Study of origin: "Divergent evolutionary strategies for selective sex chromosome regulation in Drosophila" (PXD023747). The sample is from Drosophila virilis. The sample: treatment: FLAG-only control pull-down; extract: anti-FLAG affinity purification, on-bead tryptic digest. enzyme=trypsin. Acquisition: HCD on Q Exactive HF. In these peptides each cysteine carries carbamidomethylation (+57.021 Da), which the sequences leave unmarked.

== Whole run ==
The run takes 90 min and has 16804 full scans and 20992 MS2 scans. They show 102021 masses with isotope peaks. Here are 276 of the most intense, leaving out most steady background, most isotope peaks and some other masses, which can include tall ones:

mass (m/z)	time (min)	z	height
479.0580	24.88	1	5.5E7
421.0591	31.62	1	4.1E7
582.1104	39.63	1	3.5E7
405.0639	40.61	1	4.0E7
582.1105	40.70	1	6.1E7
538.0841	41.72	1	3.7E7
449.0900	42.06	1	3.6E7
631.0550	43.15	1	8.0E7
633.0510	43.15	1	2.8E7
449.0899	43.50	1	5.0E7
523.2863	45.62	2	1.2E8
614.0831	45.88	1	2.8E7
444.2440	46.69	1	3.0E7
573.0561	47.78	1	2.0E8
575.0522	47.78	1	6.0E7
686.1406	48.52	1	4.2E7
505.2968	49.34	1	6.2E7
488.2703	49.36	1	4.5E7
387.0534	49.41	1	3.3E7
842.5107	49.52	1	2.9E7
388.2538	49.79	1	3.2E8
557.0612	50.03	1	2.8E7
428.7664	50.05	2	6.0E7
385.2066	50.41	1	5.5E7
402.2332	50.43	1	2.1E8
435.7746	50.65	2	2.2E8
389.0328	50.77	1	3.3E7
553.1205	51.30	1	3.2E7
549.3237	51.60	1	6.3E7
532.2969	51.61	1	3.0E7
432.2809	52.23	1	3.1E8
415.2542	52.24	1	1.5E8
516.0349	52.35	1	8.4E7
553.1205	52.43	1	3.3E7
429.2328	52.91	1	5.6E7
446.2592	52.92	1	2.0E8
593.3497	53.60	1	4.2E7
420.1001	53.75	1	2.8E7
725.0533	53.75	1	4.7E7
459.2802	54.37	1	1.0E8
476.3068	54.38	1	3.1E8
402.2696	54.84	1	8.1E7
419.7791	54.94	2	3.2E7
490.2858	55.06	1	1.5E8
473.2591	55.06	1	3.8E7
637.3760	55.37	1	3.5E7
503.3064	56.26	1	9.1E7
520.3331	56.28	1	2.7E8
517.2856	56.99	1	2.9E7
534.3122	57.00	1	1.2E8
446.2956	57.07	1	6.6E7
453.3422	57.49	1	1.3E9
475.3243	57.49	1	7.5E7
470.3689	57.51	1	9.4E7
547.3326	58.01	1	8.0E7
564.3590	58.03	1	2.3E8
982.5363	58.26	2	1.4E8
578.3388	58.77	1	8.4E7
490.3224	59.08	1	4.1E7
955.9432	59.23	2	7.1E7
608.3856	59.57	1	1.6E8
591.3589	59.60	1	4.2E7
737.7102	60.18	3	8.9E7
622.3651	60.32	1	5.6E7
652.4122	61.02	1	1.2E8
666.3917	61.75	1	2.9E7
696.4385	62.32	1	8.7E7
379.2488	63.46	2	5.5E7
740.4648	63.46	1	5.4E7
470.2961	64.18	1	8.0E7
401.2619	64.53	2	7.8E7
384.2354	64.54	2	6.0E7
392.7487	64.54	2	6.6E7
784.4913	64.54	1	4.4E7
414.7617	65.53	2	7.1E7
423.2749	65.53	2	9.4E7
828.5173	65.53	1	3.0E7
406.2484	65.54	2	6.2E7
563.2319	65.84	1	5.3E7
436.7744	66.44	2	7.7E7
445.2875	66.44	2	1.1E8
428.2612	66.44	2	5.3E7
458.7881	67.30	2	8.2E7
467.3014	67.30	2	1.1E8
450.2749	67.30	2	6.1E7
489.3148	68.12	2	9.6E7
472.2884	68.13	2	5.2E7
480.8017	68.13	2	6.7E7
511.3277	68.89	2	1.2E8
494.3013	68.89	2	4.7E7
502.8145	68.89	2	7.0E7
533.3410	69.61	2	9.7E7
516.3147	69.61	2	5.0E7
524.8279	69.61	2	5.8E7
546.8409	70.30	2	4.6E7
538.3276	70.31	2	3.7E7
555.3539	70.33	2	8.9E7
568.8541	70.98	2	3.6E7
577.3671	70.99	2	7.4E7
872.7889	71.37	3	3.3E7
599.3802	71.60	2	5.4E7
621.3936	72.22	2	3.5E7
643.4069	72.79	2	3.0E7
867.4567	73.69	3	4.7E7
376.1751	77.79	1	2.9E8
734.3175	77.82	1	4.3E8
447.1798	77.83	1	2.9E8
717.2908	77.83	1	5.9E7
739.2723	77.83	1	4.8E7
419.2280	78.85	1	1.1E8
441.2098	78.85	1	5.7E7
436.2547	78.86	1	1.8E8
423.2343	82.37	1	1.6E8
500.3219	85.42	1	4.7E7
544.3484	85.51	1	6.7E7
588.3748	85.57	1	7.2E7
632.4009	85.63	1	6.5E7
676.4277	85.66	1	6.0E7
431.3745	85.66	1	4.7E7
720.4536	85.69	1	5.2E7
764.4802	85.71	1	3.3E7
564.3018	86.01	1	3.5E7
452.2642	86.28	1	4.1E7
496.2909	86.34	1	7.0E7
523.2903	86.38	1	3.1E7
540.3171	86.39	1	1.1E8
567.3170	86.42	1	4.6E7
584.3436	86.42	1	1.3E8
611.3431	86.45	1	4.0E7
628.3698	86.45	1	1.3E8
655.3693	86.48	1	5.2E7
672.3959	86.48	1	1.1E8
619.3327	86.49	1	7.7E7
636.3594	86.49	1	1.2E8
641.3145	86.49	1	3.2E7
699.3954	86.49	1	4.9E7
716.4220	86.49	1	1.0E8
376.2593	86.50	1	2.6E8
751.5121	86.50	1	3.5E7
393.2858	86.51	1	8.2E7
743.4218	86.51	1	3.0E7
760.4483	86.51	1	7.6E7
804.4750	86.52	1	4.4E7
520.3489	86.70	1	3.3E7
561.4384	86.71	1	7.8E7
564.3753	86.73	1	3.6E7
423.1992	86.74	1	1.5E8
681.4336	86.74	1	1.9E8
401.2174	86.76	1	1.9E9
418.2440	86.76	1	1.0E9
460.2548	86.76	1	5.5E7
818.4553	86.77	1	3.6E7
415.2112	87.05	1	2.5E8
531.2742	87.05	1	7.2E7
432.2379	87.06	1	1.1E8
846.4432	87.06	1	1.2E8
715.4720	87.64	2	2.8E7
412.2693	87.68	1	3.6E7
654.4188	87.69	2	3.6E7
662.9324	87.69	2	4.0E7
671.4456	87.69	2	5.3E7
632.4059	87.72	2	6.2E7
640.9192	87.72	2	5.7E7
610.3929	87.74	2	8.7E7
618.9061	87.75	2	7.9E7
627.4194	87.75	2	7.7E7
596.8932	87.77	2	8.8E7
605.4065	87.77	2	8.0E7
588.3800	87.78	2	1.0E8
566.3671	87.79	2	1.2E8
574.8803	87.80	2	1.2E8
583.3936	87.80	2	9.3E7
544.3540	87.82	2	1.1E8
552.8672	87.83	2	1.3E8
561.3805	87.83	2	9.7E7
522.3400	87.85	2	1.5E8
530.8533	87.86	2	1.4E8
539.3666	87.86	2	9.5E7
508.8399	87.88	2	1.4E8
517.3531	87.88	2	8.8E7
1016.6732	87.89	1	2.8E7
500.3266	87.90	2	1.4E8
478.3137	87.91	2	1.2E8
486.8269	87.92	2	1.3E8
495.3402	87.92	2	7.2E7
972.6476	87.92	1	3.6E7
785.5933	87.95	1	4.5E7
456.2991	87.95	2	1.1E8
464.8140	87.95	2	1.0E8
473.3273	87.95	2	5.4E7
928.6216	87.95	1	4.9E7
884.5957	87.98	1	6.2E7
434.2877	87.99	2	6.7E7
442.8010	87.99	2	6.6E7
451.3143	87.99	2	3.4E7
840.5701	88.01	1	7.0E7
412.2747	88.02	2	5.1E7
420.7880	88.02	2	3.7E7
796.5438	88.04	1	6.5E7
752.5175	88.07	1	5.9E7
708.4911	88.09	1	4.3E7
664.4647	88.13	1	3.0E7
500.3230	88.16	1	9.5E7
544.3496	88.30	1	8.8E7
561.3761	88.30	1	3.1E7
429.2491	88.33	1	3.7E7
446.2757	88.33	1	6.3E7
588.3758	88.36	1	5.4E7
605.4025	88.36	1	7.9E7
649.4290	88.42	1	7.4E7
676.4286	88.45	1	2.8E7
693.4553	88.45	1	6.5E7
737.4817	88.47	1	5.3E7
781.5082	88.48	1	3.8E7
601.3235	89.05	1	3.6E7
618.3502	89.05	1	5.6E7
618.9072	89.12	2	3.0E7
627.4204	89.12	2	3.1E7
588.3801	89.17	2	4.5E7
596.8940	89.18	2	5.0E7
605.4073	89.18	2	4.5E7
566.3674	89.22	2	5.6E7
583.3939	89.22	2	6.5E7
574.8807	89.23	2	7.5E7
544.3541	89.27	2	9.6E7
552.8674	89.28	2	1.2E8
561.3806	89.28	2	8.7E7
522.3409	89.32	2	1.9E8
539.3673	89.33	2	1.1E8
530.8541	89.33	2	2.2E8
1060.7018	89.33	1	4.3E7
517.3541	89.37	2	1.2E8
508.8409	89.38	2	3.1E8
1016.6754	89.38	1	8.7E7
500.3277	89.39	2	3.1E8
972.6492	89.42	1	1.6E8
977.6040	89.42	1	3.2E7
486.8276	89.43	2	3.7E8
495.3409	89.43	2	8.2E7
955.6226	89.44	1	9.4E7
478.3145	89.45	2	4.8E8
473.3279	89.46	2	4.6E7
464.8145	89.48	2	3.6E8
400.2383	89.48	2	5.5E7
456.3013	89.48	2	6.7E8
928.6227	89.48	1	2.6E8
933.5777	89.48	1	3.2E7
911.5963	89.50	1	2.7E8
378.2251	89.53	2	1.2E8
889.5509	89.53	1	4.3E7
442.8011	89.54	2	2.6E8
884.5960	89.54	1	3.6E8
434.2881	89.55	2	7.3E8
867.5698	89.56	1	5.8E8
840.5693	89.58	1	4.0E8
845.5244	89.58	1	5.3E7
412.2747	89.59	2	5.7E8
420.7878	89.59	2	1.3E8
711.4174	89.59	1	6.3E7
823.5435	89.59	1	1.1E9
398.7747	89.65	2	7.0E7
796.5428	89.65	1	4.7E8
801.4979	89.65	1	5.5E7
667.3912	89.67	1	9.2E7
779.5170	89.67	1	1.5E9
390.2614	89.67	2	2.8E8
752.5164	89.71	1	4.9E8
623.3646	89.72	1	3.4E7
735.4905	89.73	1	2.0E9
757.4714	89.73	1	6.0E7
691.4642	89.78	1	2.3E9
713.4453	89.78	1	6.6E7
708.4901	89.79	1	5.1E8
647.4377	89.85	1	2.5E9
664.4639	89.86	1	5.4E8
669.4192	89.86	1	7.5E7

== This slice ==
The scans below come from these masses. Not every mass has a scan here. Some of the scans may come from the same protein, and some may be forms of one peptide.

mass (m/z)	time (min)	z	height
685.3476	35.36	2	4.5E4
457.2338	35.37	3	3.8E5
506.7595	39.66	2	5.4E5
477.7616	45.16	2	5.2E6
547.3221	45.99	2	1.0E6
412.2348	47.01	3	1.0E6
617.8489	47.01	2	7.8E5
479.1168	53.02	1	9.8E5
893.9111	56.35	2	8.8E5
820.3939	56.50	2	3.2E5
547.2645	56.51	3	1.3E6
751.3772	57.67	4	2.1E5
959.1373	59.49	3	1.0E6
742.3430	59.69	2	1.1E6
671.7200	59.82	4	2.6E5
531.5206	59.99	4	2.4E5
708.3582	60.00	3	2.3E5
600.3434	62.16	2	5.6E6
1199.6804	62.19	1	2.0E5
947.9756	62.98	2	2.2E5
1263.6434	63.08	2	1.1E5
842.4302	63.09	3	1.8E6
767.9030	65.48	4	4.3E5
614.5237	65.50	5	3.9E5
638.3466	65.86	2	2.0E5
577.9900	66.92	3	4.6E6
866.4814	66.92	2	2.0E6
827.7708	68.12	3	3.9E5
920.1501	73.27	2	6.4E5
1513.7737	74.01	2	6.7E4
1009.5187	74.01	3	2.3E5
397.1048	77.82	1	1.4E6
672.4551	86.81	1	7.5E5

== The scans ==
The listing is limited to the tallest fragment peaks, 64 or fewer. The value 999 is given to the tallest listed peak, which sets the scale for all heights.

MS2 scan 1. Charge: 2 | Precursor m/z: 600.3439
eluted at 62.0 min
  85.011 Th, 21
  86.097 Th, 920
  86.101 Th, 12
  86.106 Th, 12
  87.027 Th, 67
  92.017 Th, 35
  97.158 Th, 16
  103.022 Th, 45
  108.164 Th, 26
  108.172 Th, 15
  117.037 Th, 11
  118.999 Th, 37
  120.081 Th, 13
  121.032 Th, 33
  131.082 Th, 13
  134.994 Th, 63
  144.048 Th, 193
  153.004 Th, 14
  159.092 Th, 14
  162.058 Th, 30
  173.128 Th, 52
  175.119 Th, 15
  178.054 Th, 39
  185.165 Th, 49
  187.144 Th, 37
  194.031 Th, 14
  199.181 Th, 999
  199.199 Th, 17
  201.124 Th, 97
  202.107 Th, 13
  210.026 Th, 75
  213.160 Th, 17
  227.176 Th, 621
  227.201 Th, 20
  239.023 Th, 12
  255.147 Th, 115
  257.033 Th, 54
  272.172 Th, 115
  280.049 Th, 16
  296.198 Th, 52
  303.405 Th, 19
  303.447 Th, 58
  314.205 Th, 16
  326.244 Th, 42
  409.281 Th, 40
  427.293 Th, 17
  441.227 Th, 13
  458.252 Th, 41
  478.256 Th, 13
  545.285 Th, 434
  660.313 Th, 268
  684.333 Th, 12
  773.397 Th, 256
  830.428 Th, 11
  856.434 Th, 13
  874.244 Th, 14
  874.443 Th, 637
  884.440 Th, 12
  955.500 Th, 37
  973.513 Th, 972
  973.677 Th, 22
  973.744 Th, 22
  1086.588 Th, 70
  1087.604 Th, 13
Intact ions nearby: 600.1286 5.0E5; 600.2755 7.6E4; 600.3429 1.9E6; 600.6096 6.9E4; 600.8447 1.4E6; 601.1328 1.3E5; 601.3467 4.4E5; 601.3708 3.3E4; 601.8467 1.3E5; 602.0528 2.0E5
Top hit: IIVTIDSWPR (very high, 99%)
Protein: Exosome complex exonuclease RRP44 (Dvir\GJ23805, B4LXN5)
Fragment assignments: 175.119: y1 | 272.172: y2 | 458.252: y3 | 545.285: y4 | 660.313: y5 | 773.397: y6 | 874.443: y7 | 973.513: y8 | 1086.588: y9 | 227.176: b2 | 326.244: b3 | 427.293: b4 | 255.147: y2-NH3 | 441.227: y3-NH3 | 856.434: y7-H2O | 955.500: y8-H2O | 478.256: y8-H2O++ | 409.281: b4-H2O | 199.181: a2 | 173.128: internal-VT-CO | 185.165: internal-IV-CO | 201.124: internal-VT | 213.160: internal-IV | 86.097: L/I immonium | 159.092: W immonium

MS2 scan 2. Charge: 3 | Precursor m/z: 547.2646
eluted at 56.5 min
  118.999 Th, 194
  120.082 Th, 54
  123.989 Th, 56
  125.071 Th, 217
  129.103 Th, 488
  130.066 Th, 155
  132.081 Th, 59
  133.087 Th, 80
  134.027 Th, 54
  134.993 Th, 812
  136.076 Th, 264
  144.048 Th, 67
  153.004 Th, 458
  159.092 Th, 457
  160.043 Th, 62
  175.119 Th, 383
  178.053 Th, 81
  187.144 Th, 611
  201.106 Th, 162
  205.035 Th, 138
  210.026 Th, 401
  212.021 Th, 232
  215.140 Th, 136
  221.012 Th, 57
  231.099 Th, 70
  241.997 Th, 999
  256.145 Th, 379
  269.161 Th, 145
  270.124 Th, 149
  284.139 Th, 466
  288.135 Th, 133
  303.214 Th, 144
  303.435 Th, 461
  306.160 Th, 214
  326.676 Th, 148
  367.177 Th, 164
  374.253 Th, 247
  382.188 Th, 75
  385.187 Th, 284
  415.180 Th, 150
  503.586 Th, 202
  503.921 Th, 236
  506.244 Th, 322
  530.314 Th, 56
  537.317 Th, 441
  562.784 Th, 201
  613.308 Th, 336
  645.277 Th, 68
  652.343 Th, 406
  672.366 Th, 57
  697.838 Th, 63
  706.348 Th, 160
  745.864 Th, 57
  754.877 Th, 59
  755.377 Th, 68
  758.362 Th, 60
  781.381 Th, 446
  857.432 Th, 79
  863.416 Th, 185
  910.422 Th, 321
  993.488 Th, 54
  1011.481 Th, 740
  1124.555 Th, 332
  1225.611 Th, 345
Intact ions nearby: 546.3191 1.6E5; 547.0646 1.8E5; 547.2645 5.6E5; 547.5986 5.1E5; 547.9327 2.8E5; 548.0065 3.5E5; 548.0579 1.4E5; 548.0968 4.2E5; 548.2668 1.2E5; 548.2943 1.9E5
Top hit: MPWTITEEDYAKR (very high, 99%)
Protein: Exosome complex exonuclease RRP44 (Dvir\GJ23805, B4LXN5)
Fragment assignments: 175.119: y1 | 303.214: y2 | 374.253: y3 | 537.317: y4 | 269.161: y4++ | 652.343: y5 | 326.676: y5++ | 781.381: y6 | 910.422: y7 | 1011.481: y8 | 506.244: y8++ | 1124.555: y9 | 562.784: y9++ | 1225.611: y10 | 613.308: y10++ | 706.348: y11++ | 754.877: y12++ | 503.586: y12+++ | 415.180: b3 | 382.188: y6-H2O++ | 697.838: y11-NH3++ | 745.864: y12-H2O++ | 201.106: a2 | 187.144: internal-TI-CO | 215.140: internal-TI | 231.099: internal-TE | 256.145: internal-PW-CO | 270.124: internal-WT-H2O | 284.139: internal-PW | 288.135: internal-WT | 367.177: internal-PWT-H2O | 385.187: internal-PWT | 136.076: Y immonium | 159.092: W immonium | 503.921: y12+++ M+1 | 755.377: y12++ M+1
Looks chimeric with: RMDNGALVLASPEIR/3 at m/z 547.96, with 645.277: b6 | 672.366: y6 | 758.362: b7 | 857.432: b8

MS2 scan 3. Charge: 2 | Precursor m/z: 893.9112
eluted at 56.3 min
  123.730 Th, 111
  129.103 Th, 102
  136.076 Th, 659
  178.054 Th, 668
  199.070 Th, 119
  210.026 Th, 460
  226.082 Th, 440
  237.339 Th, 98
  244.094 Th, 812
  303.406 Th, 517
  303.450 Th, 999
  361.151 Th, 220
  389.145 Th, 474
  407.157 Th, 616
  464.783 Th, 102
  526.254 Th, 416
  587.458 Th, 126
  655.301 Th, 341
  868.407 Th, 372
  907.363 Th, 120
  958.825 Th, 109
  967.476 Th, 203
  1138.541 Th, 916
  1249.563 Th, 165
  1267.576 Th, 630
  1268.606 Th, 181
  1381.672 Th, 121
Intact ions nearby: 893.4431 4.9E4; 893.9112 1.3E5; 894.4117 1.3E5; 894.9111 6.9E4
Top hit: ENYLEGNVNVESYEK (very high, 99%)
Protein: Exosome complex exonuclease RRP44 (Dvir\GJ23805, B4LXN5)
Fragment assignments: 526.254: y4 | 655.301: y5 | 868.407: y7 | 967.476: y8 | 1138.541: y10 | 1267.576: y11 | 244.094: b2 | 407.157: b3 | 129.103: y1-H2O | 1249.563: y11-H2O | 226.082: b2-H2O | 389.145: b3-H2O | 136.076: Y immonium

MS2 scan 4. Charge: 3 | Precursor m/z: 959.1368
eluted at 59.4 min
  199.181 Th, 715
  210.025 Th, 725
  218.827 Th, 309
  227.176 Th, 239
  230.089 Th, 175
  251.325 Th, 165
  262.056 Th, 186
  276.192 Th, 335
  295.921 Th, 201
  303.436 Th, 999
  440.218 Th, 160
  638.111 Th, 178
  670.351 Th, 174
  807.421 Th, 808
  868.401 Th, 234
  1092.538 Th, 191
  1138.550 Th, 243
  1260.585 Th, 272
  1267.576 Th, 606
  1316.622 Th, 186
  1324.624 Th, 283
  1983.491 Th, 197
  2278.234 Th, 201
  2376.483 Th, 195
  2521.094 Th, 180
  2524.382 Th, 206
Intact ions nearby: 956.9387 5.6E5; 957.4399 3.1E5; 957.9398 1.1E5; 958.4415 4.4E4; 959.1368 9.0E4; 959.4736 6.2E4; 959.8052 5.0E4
Top hit: LLQGSFQASRENYLEGNVNVESYEK via the M+1 peak (low, 60%)
Protein: Exosome complex exonuclease RRP44 (Dvir\GJ23805, B4LXN5), if the peptide is right
Fragment assignments: 868.401: y7 | 1138.550: y10 | 1267.576: y11 | 1260.585: y22++ | 1324.624: y23++ | 227.176: b2 | 199.181: a2

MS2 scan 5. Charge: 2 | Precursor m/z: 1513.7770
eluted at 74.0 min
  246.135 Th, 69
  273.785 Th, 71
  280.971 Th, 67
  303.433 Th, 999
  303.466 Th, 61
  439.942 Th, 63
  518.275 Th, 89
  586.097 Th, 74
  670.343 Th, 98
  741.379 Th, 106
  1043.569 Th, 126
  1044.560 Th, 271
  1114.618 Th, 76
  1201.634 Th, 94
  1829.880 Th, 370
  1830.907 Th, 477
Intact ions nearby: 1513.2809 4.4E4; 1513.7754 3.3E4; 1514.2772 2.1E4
Top hit: AVDGDIVAVELLPESEWSAPSEIVLEEK via the M+2 peak (high, 90%)
Protein: Exosome complex exonuclease RRP44 (Dvir\GJ23805, B4LXN5)
Fragment assignments: 518.275: y4 | 1043.569: y9 | 1201.634: y11 | 1829.880: y16 | 670.343: b7 | 741.379: b8

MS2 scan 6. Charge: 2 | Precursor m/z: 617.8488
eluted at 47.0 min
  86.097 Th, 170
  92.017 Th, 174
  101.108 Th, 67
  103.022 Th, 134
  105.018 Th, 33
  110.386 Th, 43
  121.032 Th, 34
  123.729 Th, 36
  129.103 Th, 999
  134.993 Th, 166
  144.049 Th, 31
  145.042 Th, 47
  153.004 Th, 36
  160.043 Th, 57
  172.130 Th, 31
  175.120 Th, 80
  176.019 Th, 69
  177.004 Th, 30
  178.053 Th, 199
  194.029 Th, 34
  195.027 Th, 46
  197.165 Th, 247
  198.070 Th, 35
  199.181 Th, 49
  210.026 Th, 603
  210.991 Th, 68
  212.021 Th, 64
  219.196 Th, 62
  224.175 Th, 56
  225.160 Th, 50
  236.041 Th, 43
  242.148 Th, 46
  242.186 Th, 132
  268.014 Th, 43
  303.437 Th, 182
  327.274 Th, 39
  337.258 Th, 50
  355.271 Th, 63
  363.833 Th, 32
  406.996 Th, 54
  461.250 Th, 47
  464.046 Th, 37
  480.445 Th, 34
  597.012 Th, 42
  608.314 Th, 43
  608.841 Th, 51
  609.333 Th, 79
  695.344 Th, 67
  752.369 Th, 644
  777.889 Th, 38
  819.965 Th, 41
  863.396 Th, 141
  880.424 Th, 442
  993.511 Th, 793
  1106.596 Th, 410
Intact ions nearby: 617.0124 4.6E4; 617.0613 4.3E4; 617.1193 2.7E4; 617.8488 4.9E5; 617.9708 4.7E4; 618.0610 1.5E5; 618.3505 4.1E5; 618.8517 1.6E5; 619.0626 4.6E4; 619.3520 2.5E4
Top hit: KLLQGSFQASR (very high, 99%)
Protein: Exosome complex exonuclease RRP44 (Dvir\GJ23805, B4LXN5)
Fragment assignments: 175.120: y1 | 461.250: y4 | 608.314: y5 | 695.344: y6 | 752.369: y7 | 880.424: y8 | 993.511: y9 | 1106.596: y10 | 242.186: b2 | 355.271: b3 | 863.396: y8-NH3 | 224.175: b2-H2O | 225.160: b2-NH3 | 337.258: b3-H2O | 101.108: a1 | 327.274: a3 | 608.841: parent-H2O++ | 609.333: parent-NH3++ | 242.148: internal-LQ | 86.097: L/I immonium

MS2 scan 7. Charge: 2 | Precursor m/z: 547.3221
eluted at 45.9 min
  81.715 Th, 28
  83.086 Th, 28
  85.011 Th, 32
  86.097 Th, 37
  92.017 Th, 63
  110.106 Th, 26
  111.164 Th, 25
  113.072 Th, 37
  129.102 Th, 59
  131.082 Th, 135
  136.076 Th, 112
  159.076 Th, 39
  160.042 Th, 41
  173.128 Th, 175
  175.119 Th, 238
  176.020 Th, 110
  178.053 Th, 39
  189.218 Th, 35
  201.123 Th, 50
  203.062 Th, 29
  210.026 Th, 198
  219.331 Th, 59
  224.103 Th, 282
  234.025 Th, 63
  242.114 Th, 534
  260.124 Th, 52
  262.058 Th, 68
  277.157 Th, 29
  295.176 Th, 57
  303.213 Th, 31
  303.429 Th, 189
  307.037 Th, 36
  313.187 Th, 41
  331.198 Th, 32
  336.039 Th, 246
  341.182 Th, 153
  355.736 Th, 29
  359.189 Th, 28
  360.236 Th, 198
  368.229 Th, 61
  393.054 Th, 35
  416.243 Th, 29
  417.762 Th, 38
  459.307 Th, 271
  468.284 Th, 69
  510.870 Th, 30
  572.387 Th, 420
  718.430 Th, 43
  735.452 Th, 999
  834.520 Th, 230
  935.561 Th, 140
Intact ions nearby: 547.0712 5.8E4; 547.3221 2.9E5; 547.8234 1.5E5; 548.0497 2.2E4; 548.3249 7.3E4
Top hit: GTTVYLVGKR (very high, 99%)
Protein: Exosome complex exonuclease RRP44 (Dvir\GJ23805, B4LXN5)
Fragment assignments: 175.119: y1 | 303.213: y2 | 360.236: y3 | 459.307: y4 | 572.387: y5 | 735.452: y6 | 368.229: y6++ | 834.520: y7 | 417.762: y7++ | 935.561: y8 | 468.284: y8++ | 159.076: b2 | 260.124: b3 | 359.189: b4 | 718.430: y6-NH3 | 242.114: b3-H2O | 341.182: b4-H2O | 131.082: a2 | 331.198: a4 | 173.128: internal-TV-CO | 201.123: internal-TV | 277.157: internal-YL | 86.097: L/I immonium | 136.076: Y immonium

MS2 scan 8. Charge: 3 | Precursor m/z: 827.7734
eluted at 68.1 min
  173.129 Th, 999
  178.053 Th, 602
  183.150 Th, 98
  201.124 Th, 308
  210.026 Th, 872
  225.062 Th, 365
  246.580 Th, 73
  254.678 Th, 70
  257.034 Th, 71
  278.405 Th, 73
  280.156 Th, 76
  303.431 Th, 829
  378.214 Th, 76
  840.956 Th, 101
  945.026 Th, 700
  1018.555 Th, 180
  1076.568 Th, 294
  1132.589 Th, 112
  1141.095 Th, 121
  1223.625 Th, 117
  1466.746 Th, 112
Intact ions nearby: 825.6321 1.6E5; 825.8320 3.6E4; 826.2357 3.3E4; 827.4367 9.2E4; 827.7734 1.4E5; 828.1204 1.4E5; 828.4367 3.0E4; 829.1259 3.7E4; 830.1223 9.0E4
Top hit: SLEDFPLLVDKLSQKTFENEK via the M+1 peak (high, 90%)
Protein: Exosome complex exonuclease RRP44 (Dvir\GJ23805, B4LXN5)
Fragment assignments: 1223.625: y10 | 1466.746: y12 | 945.026: y16++ | 1018.555: y17++ | 201.124: b2 | 173.129: a2

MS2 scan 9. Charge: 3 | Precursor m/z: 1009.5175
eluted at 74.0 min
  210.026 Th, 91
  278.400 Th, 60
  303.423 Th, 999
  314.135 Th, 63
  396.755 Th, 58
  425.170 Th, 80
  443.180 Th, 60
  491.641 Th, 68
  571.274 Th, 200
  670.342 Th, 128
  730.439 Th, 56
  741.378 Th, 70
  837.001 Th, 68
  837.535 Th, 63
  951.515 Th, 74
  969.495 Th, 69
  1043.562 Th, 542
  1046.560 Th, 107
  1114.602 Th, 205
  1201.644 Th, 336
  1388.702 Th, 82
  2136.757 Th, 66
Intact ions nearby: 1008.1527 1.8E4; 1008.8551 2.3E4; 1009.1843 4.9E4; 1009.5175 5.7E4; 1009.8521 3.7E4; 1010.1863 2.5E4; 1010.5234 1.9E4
Top hit: AVDGDIVAVELLPESEWSAPSEIVLEEK via the M+2 peak (high, 90%)
Protein: Exosome complex exonuclease RRP44 (Dvir\GJ23805, B4LXN5)
Fragment assignments: 730.439: y6 | 1043.562: y9 | 1114.602: y10 | 1201.644: y11 | 571.274: b6 | 670.342: b7 | 741.378: b8 | 969.495: b10 | 314.135: internal-PES | 443.180: internal-PESE

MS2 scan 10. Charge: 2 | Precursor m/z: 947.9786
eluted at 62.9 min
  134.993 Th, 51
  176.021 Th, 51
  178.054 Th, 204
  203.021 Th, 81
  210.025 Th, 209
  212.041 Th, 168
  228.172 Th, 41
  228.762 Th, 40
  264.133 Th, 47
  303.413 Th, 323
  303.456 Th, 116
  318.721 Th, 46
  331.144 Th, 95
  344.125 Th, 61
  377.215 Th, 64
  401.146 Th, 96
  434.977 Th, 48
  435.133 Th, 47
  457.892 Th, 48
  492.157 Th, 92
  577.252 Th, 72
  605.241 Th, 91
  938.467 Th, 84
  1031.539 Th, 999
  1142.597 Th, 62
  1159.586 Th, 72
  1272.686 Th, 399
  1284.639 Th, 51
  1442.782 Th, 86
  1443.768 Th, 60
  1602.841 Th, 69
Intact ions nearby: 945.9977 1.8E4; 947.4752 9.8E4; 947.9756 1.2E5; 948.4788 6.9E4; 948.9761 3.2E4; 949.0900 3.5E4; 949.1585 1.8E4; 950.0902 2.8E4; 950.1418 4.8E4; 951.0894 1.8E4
Top hit: QYCGILQPSLIEDTTR via the M+1 peak (high, 90%)
Protein: Exosome complex exonuclease RRP44 (Dvir\GJ23805, B4LXN5)
Fragment assignments: 377.215: y3 | 1031.539: y9 | 1159.586: y10 | 1272.686: y11 | 1442.782: y13 | 1602.841: y14 | 435.133: b3-NH3 | 492.157: b4-NH3 | 605.241: b5-NH3 | 264.133: a2 | 938.467: parent-H2O++ | 331.144: internal-CGI

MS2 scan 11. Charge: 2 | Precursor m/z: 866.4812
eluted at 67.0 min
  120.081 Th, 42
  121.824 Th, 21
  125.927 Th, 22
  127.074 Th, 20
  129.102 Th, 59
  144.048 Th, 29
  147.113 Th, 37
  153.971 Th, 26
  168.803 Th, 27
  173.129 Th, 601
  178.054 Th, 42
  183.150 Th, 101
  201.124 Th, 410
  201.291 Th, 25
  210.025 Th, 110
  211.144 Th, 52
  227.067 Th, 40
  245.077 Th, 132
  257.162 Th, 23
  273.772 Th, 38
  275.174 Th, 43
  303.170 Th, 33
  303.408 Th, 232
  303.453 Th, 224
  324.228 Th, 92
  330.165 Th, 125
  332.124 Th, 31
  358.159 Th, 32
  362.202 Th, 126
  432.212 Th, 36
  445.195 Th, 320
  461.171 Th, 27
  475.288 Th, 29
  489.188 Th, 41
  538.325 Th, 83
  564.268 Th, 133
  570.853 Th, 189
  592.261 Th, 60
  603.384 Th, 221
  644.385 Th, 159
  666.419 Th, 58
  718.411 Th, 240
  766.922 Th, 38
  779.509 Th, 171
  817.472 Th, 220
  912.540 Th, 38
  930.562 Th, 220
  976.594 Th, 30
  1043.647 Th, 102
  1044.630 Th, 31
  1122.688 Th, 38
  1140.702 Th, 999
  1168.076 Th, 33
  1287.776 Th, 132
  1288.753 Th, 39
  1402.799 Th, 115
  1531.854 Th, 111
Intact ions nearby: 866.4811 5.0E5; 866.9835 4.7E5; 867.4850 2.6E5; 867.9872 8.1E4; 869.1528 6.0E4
Top hit: SLEDFPLLVDKLSQK (very high, 99%)
Protein: Exosome complex exonuclease RRP44 (Dvir\GJ23805, B4LXN5)
Fragment assignments: 147.113: y1 | 275.174: y2 | 362.202: y3 | 475.288: y4 | 603.384: y5 | 718.411: y6 | 817.472: y7 | 930.562: y8 | 1043.647: y9 | 1140.702: y10 | 570.853: y10++ | 1287.776: y11 | 644.385: y11++ | 1402.799: y12 | 1531.854: y13 | 201.124: b2 | 330.165: b3 | 445.195: b4 | 592.261: b5 | 129.102: y1-H2O | 257.162: y2-H2O | 912.540: y8-H2O | 1122.688: y10-H2O | 173.129: a2 | 564.268: a5 | 183.150: internal-PL-CO | 211.144: internal-PL | 227.067: internal-ED-H2O | 245.077: internal-ED | 324.228: internal-PLL | 358.159: internal-LED | 538.325: internal-PLLVD | 666.419: internal-PLLVDK | 120.081: F immonium

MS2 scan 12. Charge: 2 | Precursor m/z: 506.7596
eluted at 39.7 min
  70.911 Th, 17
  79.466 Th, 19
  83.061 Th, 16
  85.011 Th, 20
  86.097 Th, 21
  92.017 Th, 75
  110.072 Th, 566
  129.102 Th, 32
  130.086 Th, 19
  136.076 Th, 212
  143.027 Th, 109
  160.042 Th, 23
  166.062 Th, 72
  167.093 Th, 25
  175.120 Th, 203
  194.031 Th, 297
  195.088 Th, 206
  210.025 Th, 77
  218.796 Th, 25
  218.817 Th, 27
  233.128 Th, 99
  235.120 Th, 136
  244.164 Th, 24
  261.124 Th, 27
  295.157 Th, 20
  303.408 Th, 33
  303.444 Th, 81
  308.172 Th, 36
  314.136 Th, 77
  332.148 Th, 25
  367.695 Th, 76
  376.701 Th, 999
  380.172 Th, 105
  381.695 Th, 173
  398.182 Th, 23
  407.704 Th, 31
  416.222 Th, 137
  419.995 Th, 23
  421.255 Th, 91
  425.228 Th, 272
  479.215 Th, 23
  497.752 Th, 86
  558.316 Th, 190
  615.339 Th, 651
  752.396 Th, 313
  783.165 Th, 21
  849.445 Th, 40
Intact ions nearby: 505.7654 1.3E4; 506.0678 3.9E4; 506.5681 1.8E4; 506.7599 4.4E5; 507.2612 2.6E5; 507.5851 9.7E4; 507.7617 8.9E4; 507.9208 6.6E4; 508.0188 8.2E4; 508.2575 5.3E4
Top hit: YPHGHFVR (very high, 99%)
Protein: Exosome complex exonuclease RRP44 (Dvir\GJ23805, B4LXN5)
Fragment assignments: 175.120: y1 | 421.255: y3 | 558.316: y4 | 615.339: y5 | 308.172: y5++ | 752.396: y6 | 376.701: y6++ | 849.445: y7 | 425.228: y7++ | 261.124: b2 | 398.182: b3 | 380.172: b3-H2O | 233.128: a2 | 497.752: parent-H2O++ | 167.093: internal-HG-CO | 195.088: internal-HG | 235.120: internal-PH | 332.148: internal-HGH | 479.215: internal-HGHF | 110.072: H immonium | 136.076: Y immonium

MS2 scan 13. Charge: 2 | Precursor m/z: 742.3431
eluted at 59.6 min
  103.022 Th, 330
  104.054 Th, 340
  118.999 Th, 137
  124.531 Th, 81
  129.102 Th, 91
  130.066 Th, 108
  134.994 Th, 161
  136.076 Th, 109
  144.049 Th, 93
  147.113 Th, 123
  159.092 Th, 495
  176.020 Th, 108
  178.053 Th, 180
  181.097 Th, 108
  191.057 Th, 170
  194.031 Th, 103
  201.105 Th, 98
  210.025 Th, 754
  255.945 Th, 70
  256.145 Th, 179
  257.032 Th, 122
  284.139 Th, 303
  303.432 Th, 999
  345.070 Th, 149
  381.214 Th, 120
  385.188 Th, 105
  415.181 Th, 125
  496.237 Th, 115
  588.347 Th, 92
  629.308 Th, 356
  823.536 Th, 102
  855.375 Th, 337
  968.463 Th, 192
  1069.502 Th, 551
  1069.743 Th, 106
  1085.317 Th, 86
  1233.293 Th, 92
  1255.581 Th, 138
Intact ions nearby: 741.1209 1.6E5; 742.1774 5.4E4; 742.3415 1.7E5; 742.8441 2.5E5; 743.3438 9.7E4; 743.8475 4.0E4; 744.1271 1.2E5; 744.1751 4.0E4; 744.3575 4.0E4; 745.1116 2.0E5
Compared with scan 2, the neutral mass is about 156.10 Da lighter. Shared peaks include that scan's b3. Moved by the same mass: scan 2's y2 to 147.113 (y1 here), y4 to 381.214 (y3 here), y5 to 496.237 (y4 here), y8 to 855.375 (y7 here), y9 to 968.463 (y8 here).
Top hit: MPWTITEEDYAK (very high, 99%)
Protein: Exosome complex exonuclease RRP44 (Dvir\GJ23805, B4LXN5)
Fragment assignments: 147.113: y1 | 381.214: y3 | 496.237: y4 | 855.375: y7 | 968.463: y8 | 1069.502: y9 | 1255.581: y10 | 415.181: b3 | 629.308: b5 | 129.102: y1-H2O | 201.105: a2 | 385.188: internal-PWT | 104.054: M immonium | 136.076: Y immonium | 159.092: W immonium

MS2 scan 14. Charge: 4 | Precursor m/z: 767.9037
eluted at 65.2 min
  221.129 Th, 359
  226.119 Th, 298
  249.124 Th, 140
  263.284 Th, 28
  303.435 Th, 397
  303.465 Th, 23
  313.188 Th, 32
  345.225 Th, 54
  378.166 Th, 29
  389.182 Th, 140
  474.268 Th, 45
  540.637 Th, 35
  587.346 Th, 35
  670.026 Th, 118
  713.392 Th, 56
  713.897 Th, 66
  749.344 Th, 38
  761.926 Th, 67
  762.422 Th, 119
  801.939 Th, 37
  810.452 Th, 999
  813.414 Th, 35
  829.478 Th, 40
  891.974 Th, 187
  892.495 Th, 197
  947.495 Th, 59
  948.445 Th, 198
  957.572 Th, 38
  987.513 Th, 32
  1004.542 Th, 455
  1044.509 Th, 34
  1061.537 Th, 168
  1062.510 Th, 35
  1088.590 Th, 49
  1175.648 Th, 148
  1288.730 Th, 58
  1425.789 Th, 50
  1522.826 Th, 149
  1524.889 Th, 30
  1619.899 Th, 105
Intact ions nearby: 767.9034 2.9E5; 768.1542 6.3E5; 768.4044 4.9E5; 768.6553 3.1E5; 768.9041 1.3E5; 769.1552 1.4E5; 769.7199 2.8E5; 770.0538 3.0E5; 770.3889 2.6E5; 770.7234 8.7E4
Top hit: TFENEKQALPQYPPHLSMKELLEGLR (very high, 99%)
Protein: Exosome complex exonuclease RRP44 (Dvir\GJ23805, B4LXN5)
Fragment assignments: 345.225: y3 | 474.268: y4 | 587.346: y5 | 829.478: y7 | 957.572: y8 | 1175.648: y10 | 1288.730: y11 | 1425.789: y12 | 713.392: y12++ | 761.926: y13++ | 1619.899: y14 | 810.452: y14++ | 540.637: y14+++ | 891.974: y15++ | 1004.542: y17++ | 670.026: y17+++ | 249.124: b2 | 378.166: b3 | 749.344: b6 | 948.445: b8 | 1061.537: b9 | 801.939: y14-NH3++ | 1044.509: b9-NH3 | 221.129: a2 | 226.119: internal-PQ | 313.188: internal-QAL | 389.182: internal-PQY | 713.897: y12++ M+1 | 762.422: y13++ M+1

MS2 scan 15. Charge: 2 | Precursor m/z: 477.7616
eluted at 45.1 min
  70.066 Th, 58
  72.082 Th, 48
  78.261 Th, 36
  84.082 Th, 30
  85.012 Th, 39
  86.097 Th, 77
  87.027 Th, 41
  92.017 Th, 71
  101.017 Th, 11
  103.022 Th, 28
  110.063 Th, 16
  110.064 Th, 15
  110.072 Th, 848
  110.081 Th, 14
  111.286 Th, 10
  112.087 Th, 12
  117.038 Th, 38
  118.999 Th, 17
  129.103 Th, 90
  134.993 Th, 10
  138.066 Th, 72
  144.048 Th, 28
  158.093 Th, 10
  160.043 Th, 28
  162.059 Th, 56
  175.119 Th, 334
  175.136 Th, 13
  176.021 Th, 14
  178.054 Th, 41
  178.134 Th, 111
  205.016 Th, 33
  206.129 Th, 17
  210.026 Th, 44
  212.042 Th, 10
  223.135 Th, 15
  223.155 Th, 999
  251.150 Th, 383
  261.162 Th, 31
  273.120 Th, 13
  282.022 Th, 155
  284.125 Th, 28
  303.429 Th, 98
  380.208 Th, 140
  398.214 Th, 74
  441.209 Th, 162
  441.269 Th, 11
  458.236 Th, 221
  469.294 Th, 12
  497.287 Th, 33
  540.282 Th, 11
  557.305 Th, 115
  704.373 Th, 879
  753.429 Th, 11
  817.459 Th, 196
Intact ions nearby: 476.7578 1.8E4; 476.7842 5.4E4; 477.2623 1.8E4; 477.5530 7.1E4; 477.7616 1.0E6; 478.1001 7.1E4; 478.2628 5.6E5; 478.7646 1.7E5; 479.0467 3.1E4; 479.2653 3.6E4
Top hit: HIFVPADR (very high, 99%)
Protein: Exosome complex exonuclease RRP44 (Dvir\GJ23805, B4LXN5)
Fragment assignments: 175.119: y1 | 458.236: y4 | 557.305: y5 | 704.373: y6 | 817.459: y7 | 251.150: b2 | 497.287: b4 | 158.093: y1-NH3 | 273.120: y2-NH3 | 441.209: y4-NH3 | 540.282: y5-NH3 | 380.208: b3-H2O | 223.155: a2 | 469.294: a4 | 261.162: internal-IF | 284.125: internal-PAD | 70.066: P immonium | 72.082: V immonium | 86.097: L/I immonium | 110.072: H immonium | 112.087: R-NH3 immonium

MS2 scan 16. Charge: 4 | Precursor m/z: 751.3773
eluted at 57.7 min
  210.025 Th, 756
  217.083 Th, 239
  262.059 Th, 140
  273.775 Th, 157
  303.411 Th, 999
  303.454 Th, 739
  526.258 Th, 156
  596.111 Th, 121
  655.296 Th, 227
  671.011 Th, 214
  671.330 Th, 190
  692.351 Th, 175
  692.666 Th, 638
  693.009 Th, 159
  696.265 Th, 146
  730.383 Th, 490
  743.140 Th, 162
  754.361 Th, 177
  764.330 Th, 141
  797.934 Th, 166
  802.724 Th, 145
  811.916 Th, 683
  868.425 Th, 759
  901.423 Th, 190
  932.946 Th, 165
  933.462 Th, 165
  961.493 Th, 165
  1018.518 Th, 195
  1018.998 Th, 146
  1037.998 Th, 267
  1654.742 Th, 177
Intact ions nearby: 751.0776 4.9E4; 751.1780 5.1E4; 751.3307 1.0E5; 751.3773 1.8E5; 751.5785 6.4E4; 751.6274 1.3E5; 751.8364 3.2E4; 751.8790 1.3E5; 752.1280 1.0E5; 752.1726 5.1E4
Top hit: KLLQGSFQASRENYLEGNVNVESYEK (high, 90%)
Protein: Exosome complex exonuclease RRP44 (Dvir\GJ23805, B4LXN5)
Fragment assignments: 526.258: y4 | 655.296: y5 | 754.361: y6 | 730.383: b13++ | 811.916: b14++ | 961.493: b17++ | 1018.518: b18++

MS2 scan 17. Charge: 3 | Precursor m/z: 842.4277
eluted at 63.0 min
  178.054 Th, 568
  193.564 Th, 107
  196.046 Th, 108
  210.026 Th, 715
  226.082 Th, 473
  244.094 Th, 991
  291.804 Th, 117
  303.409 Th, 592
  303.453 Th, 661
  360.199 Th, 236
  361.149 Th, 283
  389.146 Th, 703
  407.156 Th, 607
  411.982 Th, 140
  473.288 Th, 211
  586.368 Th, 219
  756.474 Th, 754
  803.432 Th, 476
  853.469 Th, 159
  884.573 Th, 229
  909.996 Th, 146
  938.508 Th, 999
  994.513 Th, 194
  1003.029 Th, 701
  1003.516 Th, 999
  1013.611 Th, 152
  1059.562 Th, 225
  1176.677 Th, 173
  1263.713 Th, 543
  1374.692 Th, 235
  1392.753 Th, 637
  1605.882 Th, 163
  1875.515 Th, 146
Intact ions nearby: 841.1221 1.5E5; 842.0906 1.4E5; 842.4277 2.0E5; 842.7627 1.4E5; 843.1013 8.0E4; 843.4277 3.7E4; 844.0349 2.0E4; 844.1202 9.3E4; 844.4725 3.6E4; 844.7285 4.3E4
Top hit: ENYLEGNVNVESYEKGILIQGR via the M+1 peak (very high, 99%)
Protein: Exosome complex exonuclease RRP44 (Dvir\GJ23805, B4LXN5)
Fragment assignments: 360.199: y3 | 473.288: y4 | 586.368: y5 | 756.474: y7 | 884.573: y8 | 1013.611: y9 | 1176.677: y10 | 1263.713: y11 | 1392.753: y12 | 1605.882: y14 | 803.432: y14++ | 909.996: y16++ | 938.508: y17++ | 1003.029: y18++ | 1059.562: y19++ | 244.094: b2 | 407.156: b3 | 994.513: y18-NH3++ | 226.082: b2-H2O | 389.146: b3-H2O

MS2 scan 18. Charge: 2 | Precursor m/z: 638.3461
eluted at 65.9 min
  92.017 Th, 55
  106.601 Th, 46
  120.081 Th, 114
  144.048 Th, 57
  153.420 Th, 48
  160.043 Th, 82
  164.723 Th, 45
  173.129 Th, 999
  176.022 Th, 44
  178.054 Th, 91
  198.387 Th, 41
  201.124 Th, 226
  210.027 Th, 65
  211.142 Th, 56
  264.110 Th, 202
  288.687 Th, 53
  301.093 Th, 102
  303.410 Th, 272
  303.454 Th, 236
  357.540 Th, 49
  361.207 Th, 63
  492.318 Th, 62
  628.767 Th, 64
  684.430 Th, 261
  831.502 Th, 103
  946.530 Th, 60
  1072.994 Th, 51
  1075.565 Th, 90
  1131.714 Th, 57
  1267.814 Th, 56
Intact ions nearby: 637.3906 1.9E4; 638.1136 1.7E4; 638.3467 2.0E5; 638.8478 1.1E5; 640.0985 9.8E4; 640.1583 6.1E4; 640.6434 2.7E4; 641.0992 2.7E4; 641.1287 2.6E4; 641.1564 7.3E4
Compared with scan 11, this peptide measures about 456.27 Da lighter. The peaks in common include scan 11's b2. Shifted by that mass: that scan's y7 to 361.207 (y3 here), y10 to 684.430 (y6 here), y11 to 831.502 (y7 here), y12 to 946.530 (y8 here), y13 to 1075.565 (y9 here).
Top hit: SLEDFPLLVDK (very high, 99%)
Protein: Exosome complex exonuclease RRP44 (Dvir\GJ23805, B4LXN5)
Fragment assignments: 361.207: y3 | 684.430: y6 | 831.502: y7 | 946.530: y8 | 1075.565: y9 | 201.124: b2 | 173.129: a2 | 120.081: F immonium

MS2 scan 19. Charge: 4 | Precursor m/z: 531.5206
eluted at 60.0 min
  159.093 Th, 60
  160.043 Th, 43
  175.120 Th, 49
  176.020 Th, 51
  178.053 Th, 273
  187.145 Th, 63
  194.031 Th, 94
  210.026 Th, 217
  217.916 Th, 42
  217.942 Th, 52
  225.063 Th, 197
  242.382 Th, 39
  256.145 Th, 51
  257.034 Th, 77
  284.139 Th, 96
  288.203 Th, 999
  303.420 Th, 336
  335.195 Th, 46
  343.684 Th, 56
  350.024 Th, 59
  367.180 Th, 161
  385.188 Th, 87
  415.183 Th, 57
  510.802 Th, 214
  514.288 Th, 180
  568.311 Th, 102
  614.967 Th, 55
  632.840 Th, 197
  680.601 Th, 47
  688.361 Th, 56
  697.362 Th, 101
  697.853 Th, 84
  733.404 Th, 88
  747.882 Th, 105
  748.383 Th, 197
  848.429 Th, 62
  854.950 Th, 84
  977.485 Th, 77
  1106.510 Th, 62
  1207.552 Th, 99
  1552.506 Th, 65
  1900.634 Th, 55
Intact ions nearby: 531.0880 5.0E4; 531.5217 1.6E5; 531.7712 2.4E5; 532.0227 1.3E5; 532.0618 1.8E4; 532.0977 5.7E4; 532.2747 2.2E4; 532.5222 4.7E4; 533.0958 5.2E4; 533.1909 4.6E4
Compared with scan 2, this peptide measures about 483.28 Da heavier. Shared peaks include scan 2's b3 and y1. Moved by the same mass, divided by the ion's charge: that scan's y4++ to 510.802 (y8++ here), y5++ to 568.311 (y9++ here), y8++ to 747.882 (y12++ here), y10++ to 854.950 (y14++ here).
Top hit: MPWTITEEDYAKRVDLR (very high, 99%)
Protein: Exosome complex exonuclease RRP44 (Dvir\GJ23805, B4LXN5)
Fragment assignments: 175.120: y1 | 288.203: y2 | 510.802: y8++ | 568.311: y9++ | 632.840: y10++ | 697.362: y11++ | 747.882: y12++ | 854.950: y14++ | 415.183: b3 | 688.361: y11-H2O++ | 367.180: internal-PWT-H2O | 385.188: internal-PWT | 159.093: W immonium

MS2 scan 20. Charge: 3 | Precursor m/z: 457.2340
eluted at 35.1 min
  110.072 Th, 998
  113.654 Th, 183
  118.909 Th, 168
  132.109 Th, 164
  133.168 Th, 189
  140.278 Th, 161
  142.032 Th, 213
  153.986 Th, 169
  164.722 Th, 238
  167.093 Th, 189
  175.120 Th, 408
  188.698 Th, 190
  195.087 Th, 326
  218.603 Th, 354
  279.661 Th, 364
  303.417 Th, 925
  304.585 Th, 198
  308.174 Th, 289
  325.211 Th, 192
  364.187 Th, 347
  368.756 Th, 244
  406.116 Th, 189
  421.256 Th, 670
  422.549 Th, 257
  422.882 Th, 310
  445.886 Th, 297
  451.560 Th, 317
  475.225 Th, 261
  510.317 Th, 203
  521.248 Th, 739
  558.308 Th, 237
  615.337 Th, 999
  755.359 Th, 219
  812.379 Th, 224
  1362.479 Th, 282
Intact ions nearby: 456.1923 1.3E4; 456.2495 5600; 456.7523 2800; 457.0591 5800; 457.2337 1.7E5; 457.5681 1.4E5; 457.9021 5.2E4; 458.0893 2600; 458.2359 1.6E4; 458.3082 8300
Against scan 12, the neutral mass is about 357.18 Da heavier. Shared peaks include scan 12's y1, y3, y4, y5 and y5++. Moved by the same mass: that scan's b3 to 755.359 (b6 here).
Top hit: NSRYPHGHFVR (very high, 99%)
Protein: Exosome complex exonuclease RRP44 (Dvir\GJ23805, B4LXN5)
Fragment assignments: 175.120: y1 | 421.256: y3 | 558.308: y4 | 279.661: y4++ | 615.337: y5 | 308.174: y5++ | 521.248: b4 | 755.359: b6 | 812.379: b7 | 475.225: b8++ | 451.560: parent-NH3+++ | 167.093: internal-HG-CO | 195.087: internal-HG | 110.072: H immonium

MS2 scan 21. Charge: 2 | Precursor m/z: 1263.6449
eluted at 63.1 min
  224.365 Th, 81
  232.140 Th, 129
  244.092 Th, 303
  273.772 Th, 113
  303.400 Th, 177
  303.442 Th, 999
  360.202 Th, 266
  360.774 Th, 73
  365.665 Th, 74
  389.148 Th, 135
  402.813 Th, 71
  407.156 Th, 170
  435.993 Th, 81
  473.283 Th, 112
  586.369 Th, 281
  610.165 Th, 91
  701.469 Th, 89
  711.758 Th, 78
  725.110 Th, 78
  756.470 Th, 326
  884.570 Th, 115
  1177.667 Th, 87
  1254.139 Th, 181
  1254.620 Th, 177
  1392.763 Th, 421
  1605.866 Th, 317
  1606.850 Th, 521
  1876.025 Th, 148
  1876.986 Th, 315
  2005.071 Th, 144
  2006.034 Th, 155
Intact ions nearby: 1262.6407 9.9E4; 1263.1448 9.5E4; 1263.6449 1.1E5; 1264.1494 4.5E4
Top hit: ENYLEGNVNVESYEKGILIQGR via the M+2 peak (high, 90%); ENYLEGN(+0.98)VNVESYEKGILIQGR via the M+1 peak (very low, 5%)
Either deamidation, or the instrument picked a heavier isotope.
Protein: Exosome complex exonuclease RRP44 (Dvir\GJ23805, B4LXN5)
Fragment assignments, assuming the first: 232.140: y2 | 360.202: y3 | 473.283: y4 | 586.369: y5 | 756.470: y7 | 884.570: y8 | 1392.763: y12 | 1605.866: y14 | 1876.025: y17 | 2005.071: y18 | 244.092: b2 | 407.156: b3 | 389.148: b3-H2O | 1254.139: parent-NH3++

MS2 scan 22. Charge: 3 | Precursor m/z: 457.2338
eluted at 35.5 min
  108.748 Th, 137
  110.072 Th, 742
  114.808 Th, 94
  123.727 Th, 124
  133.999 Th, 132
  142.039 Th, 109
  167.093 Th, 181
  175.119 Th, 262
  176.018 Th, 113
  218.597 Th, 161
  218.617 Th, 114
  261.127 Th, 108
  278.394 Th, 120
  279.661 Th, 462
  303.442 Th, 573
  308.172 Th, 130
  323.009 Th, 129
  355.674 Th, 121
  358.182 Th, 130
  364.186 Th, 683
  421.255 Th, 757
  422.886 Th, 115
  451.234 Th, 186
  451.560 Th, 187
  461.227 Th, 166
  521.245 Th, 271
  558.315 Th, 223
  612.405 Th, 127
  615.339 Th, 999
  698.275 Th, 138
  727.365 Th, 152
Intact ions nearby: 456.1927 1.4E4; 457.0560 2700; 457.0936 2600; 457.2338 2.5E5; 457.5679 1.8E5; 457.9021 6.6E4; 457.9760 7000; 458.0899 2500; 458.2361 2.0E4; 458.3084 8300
Same precursor as scan 20 and at about the same time. The peaks in common include that scan's b4, y1, y3, y4, y4++, y5 and y5++.
Top hit: NSRYPHGHFVR (very high, 99%)
Protein: Exosome complex exonuclease RRP44 (Dvir\GJ23805, B4LXN5)
Fragment assignments: 175.119: y1 | 421.255: y3 | 558.315: y4 | 279.661: y4++ | 615.339: y5 | 308.172: y5++ | 358.182: b3 | 521.245: b4 | 261.127: b4++ | 451.234: parent-H2O+++ | 451.560: parent-NH3+++ | 110.072: H immonium

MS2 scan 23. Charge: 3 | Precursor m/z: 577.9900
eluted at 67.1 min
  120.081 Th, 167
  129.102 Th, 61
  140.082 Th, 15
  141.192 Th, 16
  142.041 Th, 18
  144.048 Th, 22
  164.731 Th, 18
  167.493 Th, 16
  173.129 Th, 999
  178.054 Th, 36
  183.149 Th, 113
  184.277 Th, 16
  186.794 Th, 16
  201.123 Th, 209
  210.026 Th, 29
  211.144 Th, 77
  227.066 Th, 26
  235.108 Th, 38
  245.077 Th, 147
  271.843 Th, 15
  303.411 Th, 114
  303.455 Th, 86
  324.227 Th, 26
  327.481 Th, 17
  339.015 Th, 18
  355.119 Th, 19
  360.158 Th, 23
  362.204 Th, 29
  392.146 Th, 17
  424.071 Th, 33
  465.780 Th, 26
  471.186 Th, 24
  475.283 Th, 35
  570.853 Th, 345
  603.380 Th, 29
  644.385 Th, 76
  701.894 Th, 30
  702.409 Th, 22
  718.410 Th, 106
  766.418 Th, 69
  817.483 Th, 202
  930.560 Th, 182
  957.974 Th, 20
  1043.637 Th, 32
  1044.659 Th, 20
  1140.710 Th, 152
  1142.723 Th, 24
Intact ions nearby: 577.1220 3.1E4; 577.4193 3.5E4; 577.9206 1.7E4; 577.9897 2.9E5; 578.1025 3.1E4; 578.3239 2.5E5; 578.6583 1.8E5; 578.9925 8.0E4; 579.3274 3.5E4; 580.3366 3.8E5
Same neutral mass as scan 11, in a different charge state and at about the same time. Shared peaks include that scan's y5, y6, y7, y8, y9, y10, y10++ and y11++.
Top hit: SLEDFPLLVDKLSQK (very high, 99%)
Protein: Exosome complex exonuclease RRP44 (Dvir\GJ23805, B4LXN5)
Fragment assignments: 362.204: y3 | 475.283: y4 | 603.380: y5 | 718.410: y6 | 817.483: y7 | 930.560: y8 | 465.780: y8++ | 1043.637: y9 | 1140.710: y10 | 570.853: y10++ | 644.385: y11++ | 701.894: y12++ | 766.418: y13++ | 201.123: b2 | 129.102: y1-H2O | 173.129: a2 | 183.149: internal-PL-CO | 211.144: internal-PL | 227.066: internal-ED-H2O | 245.077: internal-ED | 324.227: internal-PLL | 392.146: internal-EDF | 120.081: F immonium

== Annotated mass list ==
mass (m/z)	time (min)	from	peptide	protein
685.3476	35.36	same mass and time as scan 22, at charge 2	NSRYPHGHFVR	Exosome complex exonuclease RRP44 (B4LXN5)
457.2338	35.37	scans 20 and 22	NSRYPHGHFVR	Exosome complex exonuclease RRP44 (B4LXN5)
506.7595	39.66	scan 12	YPHGHFVR	Exosome complex exonuclease RRP44 (B4LXN5)
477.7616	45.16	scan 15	HIFVPADR	Exosome complex exonuclease RRP44 (B4LXN5)
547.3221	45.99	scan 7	GTTVYLVGKR	Exosome complex exonuclease RRP44 (B4LXN5)
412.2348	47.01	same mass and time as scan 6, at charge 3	KLLQGSFQASR	Exosome complex exonuclease RRP44 (B4LXN5)
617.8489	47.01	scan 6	KLLQGSFQASR	Exosome complex exonuclease RRP44 (B4LXN5)
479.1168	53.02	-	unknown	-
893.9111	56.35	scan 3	ENYLEGNVNVESYEK	Exosome complex exonuclease RRP44 (B4LXN5)
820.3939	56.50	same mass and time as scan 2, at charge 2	MPWTITEEDYAKR	Exosome complex exonuclease RRP44 (B4LXN5)
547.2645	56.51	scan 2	MPWTITEEDYAKR	Exosome complex exonuclease RRP44 (B4LXN5)
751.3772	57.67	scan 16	KLLQGSFQASRENYLEGNVNVESYEK	Exosome complex exonuclease RRP44 (B4LXN5)
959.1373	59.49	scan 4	LLQGSFQASRENYLEGNVNVESYEK via the M+1 peak (uncertain)	Exosome complex exonuclease RRP44 (B4LXN5), if the peptide is right
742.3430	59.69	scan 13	MPWTITEEDYAK	Exosome complex exonuclease RRP44 (B4LXN5)
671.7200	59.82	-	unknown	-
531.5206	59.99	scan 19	MPWTITEEDYAKRVDLR	Exosome complex exonuclease RRP44 (B4LXN5)
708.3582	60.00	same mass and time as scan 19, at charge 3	MPWTITEEDYAKRVDLR	Exosome complex exonuclease RRP44 (B4LXN5)
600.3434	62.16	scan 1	IIVTIDSWPR	Exosome complex exonuclease RRP44 (B4LXN5)
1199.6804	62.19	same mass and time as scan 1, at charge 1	IIVTIDSWPR	Exosome complex exonuclease RRP44 (B4LXN5)
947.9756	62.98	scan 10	QYCGILQPSLIEDTTR via the M+1 peak	Exosome complex exonuclease RRP44 (B4LXN5)
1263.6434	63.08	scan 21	ENYLEGNVNVESYEKGILIQGR via the M+2 peak	Exosome complex exonuclease RRP44 (B4LXN5)
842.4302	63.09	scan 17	ENYLEGNVNVESYEKGILIQGR via the M+1 peak	Exosome complex exonuclease RRP44 (B4LXN5)
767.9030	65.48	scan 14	TFENEKQALPQYPPHLSMKELLEGLR	Exosome complex exonuclease RRP44 (B4LXN5)
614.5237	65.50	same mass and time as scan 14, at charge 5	TFENEKQALPQYPPHLSMKELLEGLR	Exosome complex exonuclease RRP44 (B4LXN5)
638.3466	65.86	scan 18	SLEDFPLLVDK	Exosome complex exonuclease RRP44 (B4LXN5)
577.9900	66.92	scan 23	SLEDFPLLVDKLSQK	Exosome complex exonuclease RRP44 (B4LXN5)
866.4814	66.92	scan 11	SLEDFPLLVDKLSQK	Exosome complex exonuclease RRP44 (B4LXN5)
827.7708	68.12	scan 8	SLEDFPLLVDKLSQKTFENEK via the M+1 peak	Exosome complex exonuclease RRP44 (B4LXN5)
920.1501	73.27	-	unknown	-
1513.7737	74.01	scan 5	AVDGDIVAVELLPESEWSAPSEIVLEEK via the M+2 peak	Exosome complex exonuclease RRP44 (B4LXN5)
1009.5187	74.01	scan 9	AVDGDIVAVELLPESEWSAPSEIVLEEK via the M+2 peak	Exosome complex exonuclease RRP44 (B4LXN5)
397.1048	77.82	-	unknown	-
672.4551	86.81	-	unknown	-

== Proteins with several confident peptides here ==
- Scans 1, 2, 3, 5, 6, 7, 8, 9, 10, 11, 12, 13, 14, 15, 16, 17, 18, 19, 20, 21, 22 and 23: 18 peptides of Exosome complex exonuclease RRP44 (Dvir\GJ23805, B4LXN5). These scans cover residues 206-246, 249-281, 287-314, 361-384, 404-424, 461-477 and 533-542 of its 979 residues. Scan 4 may belong here too.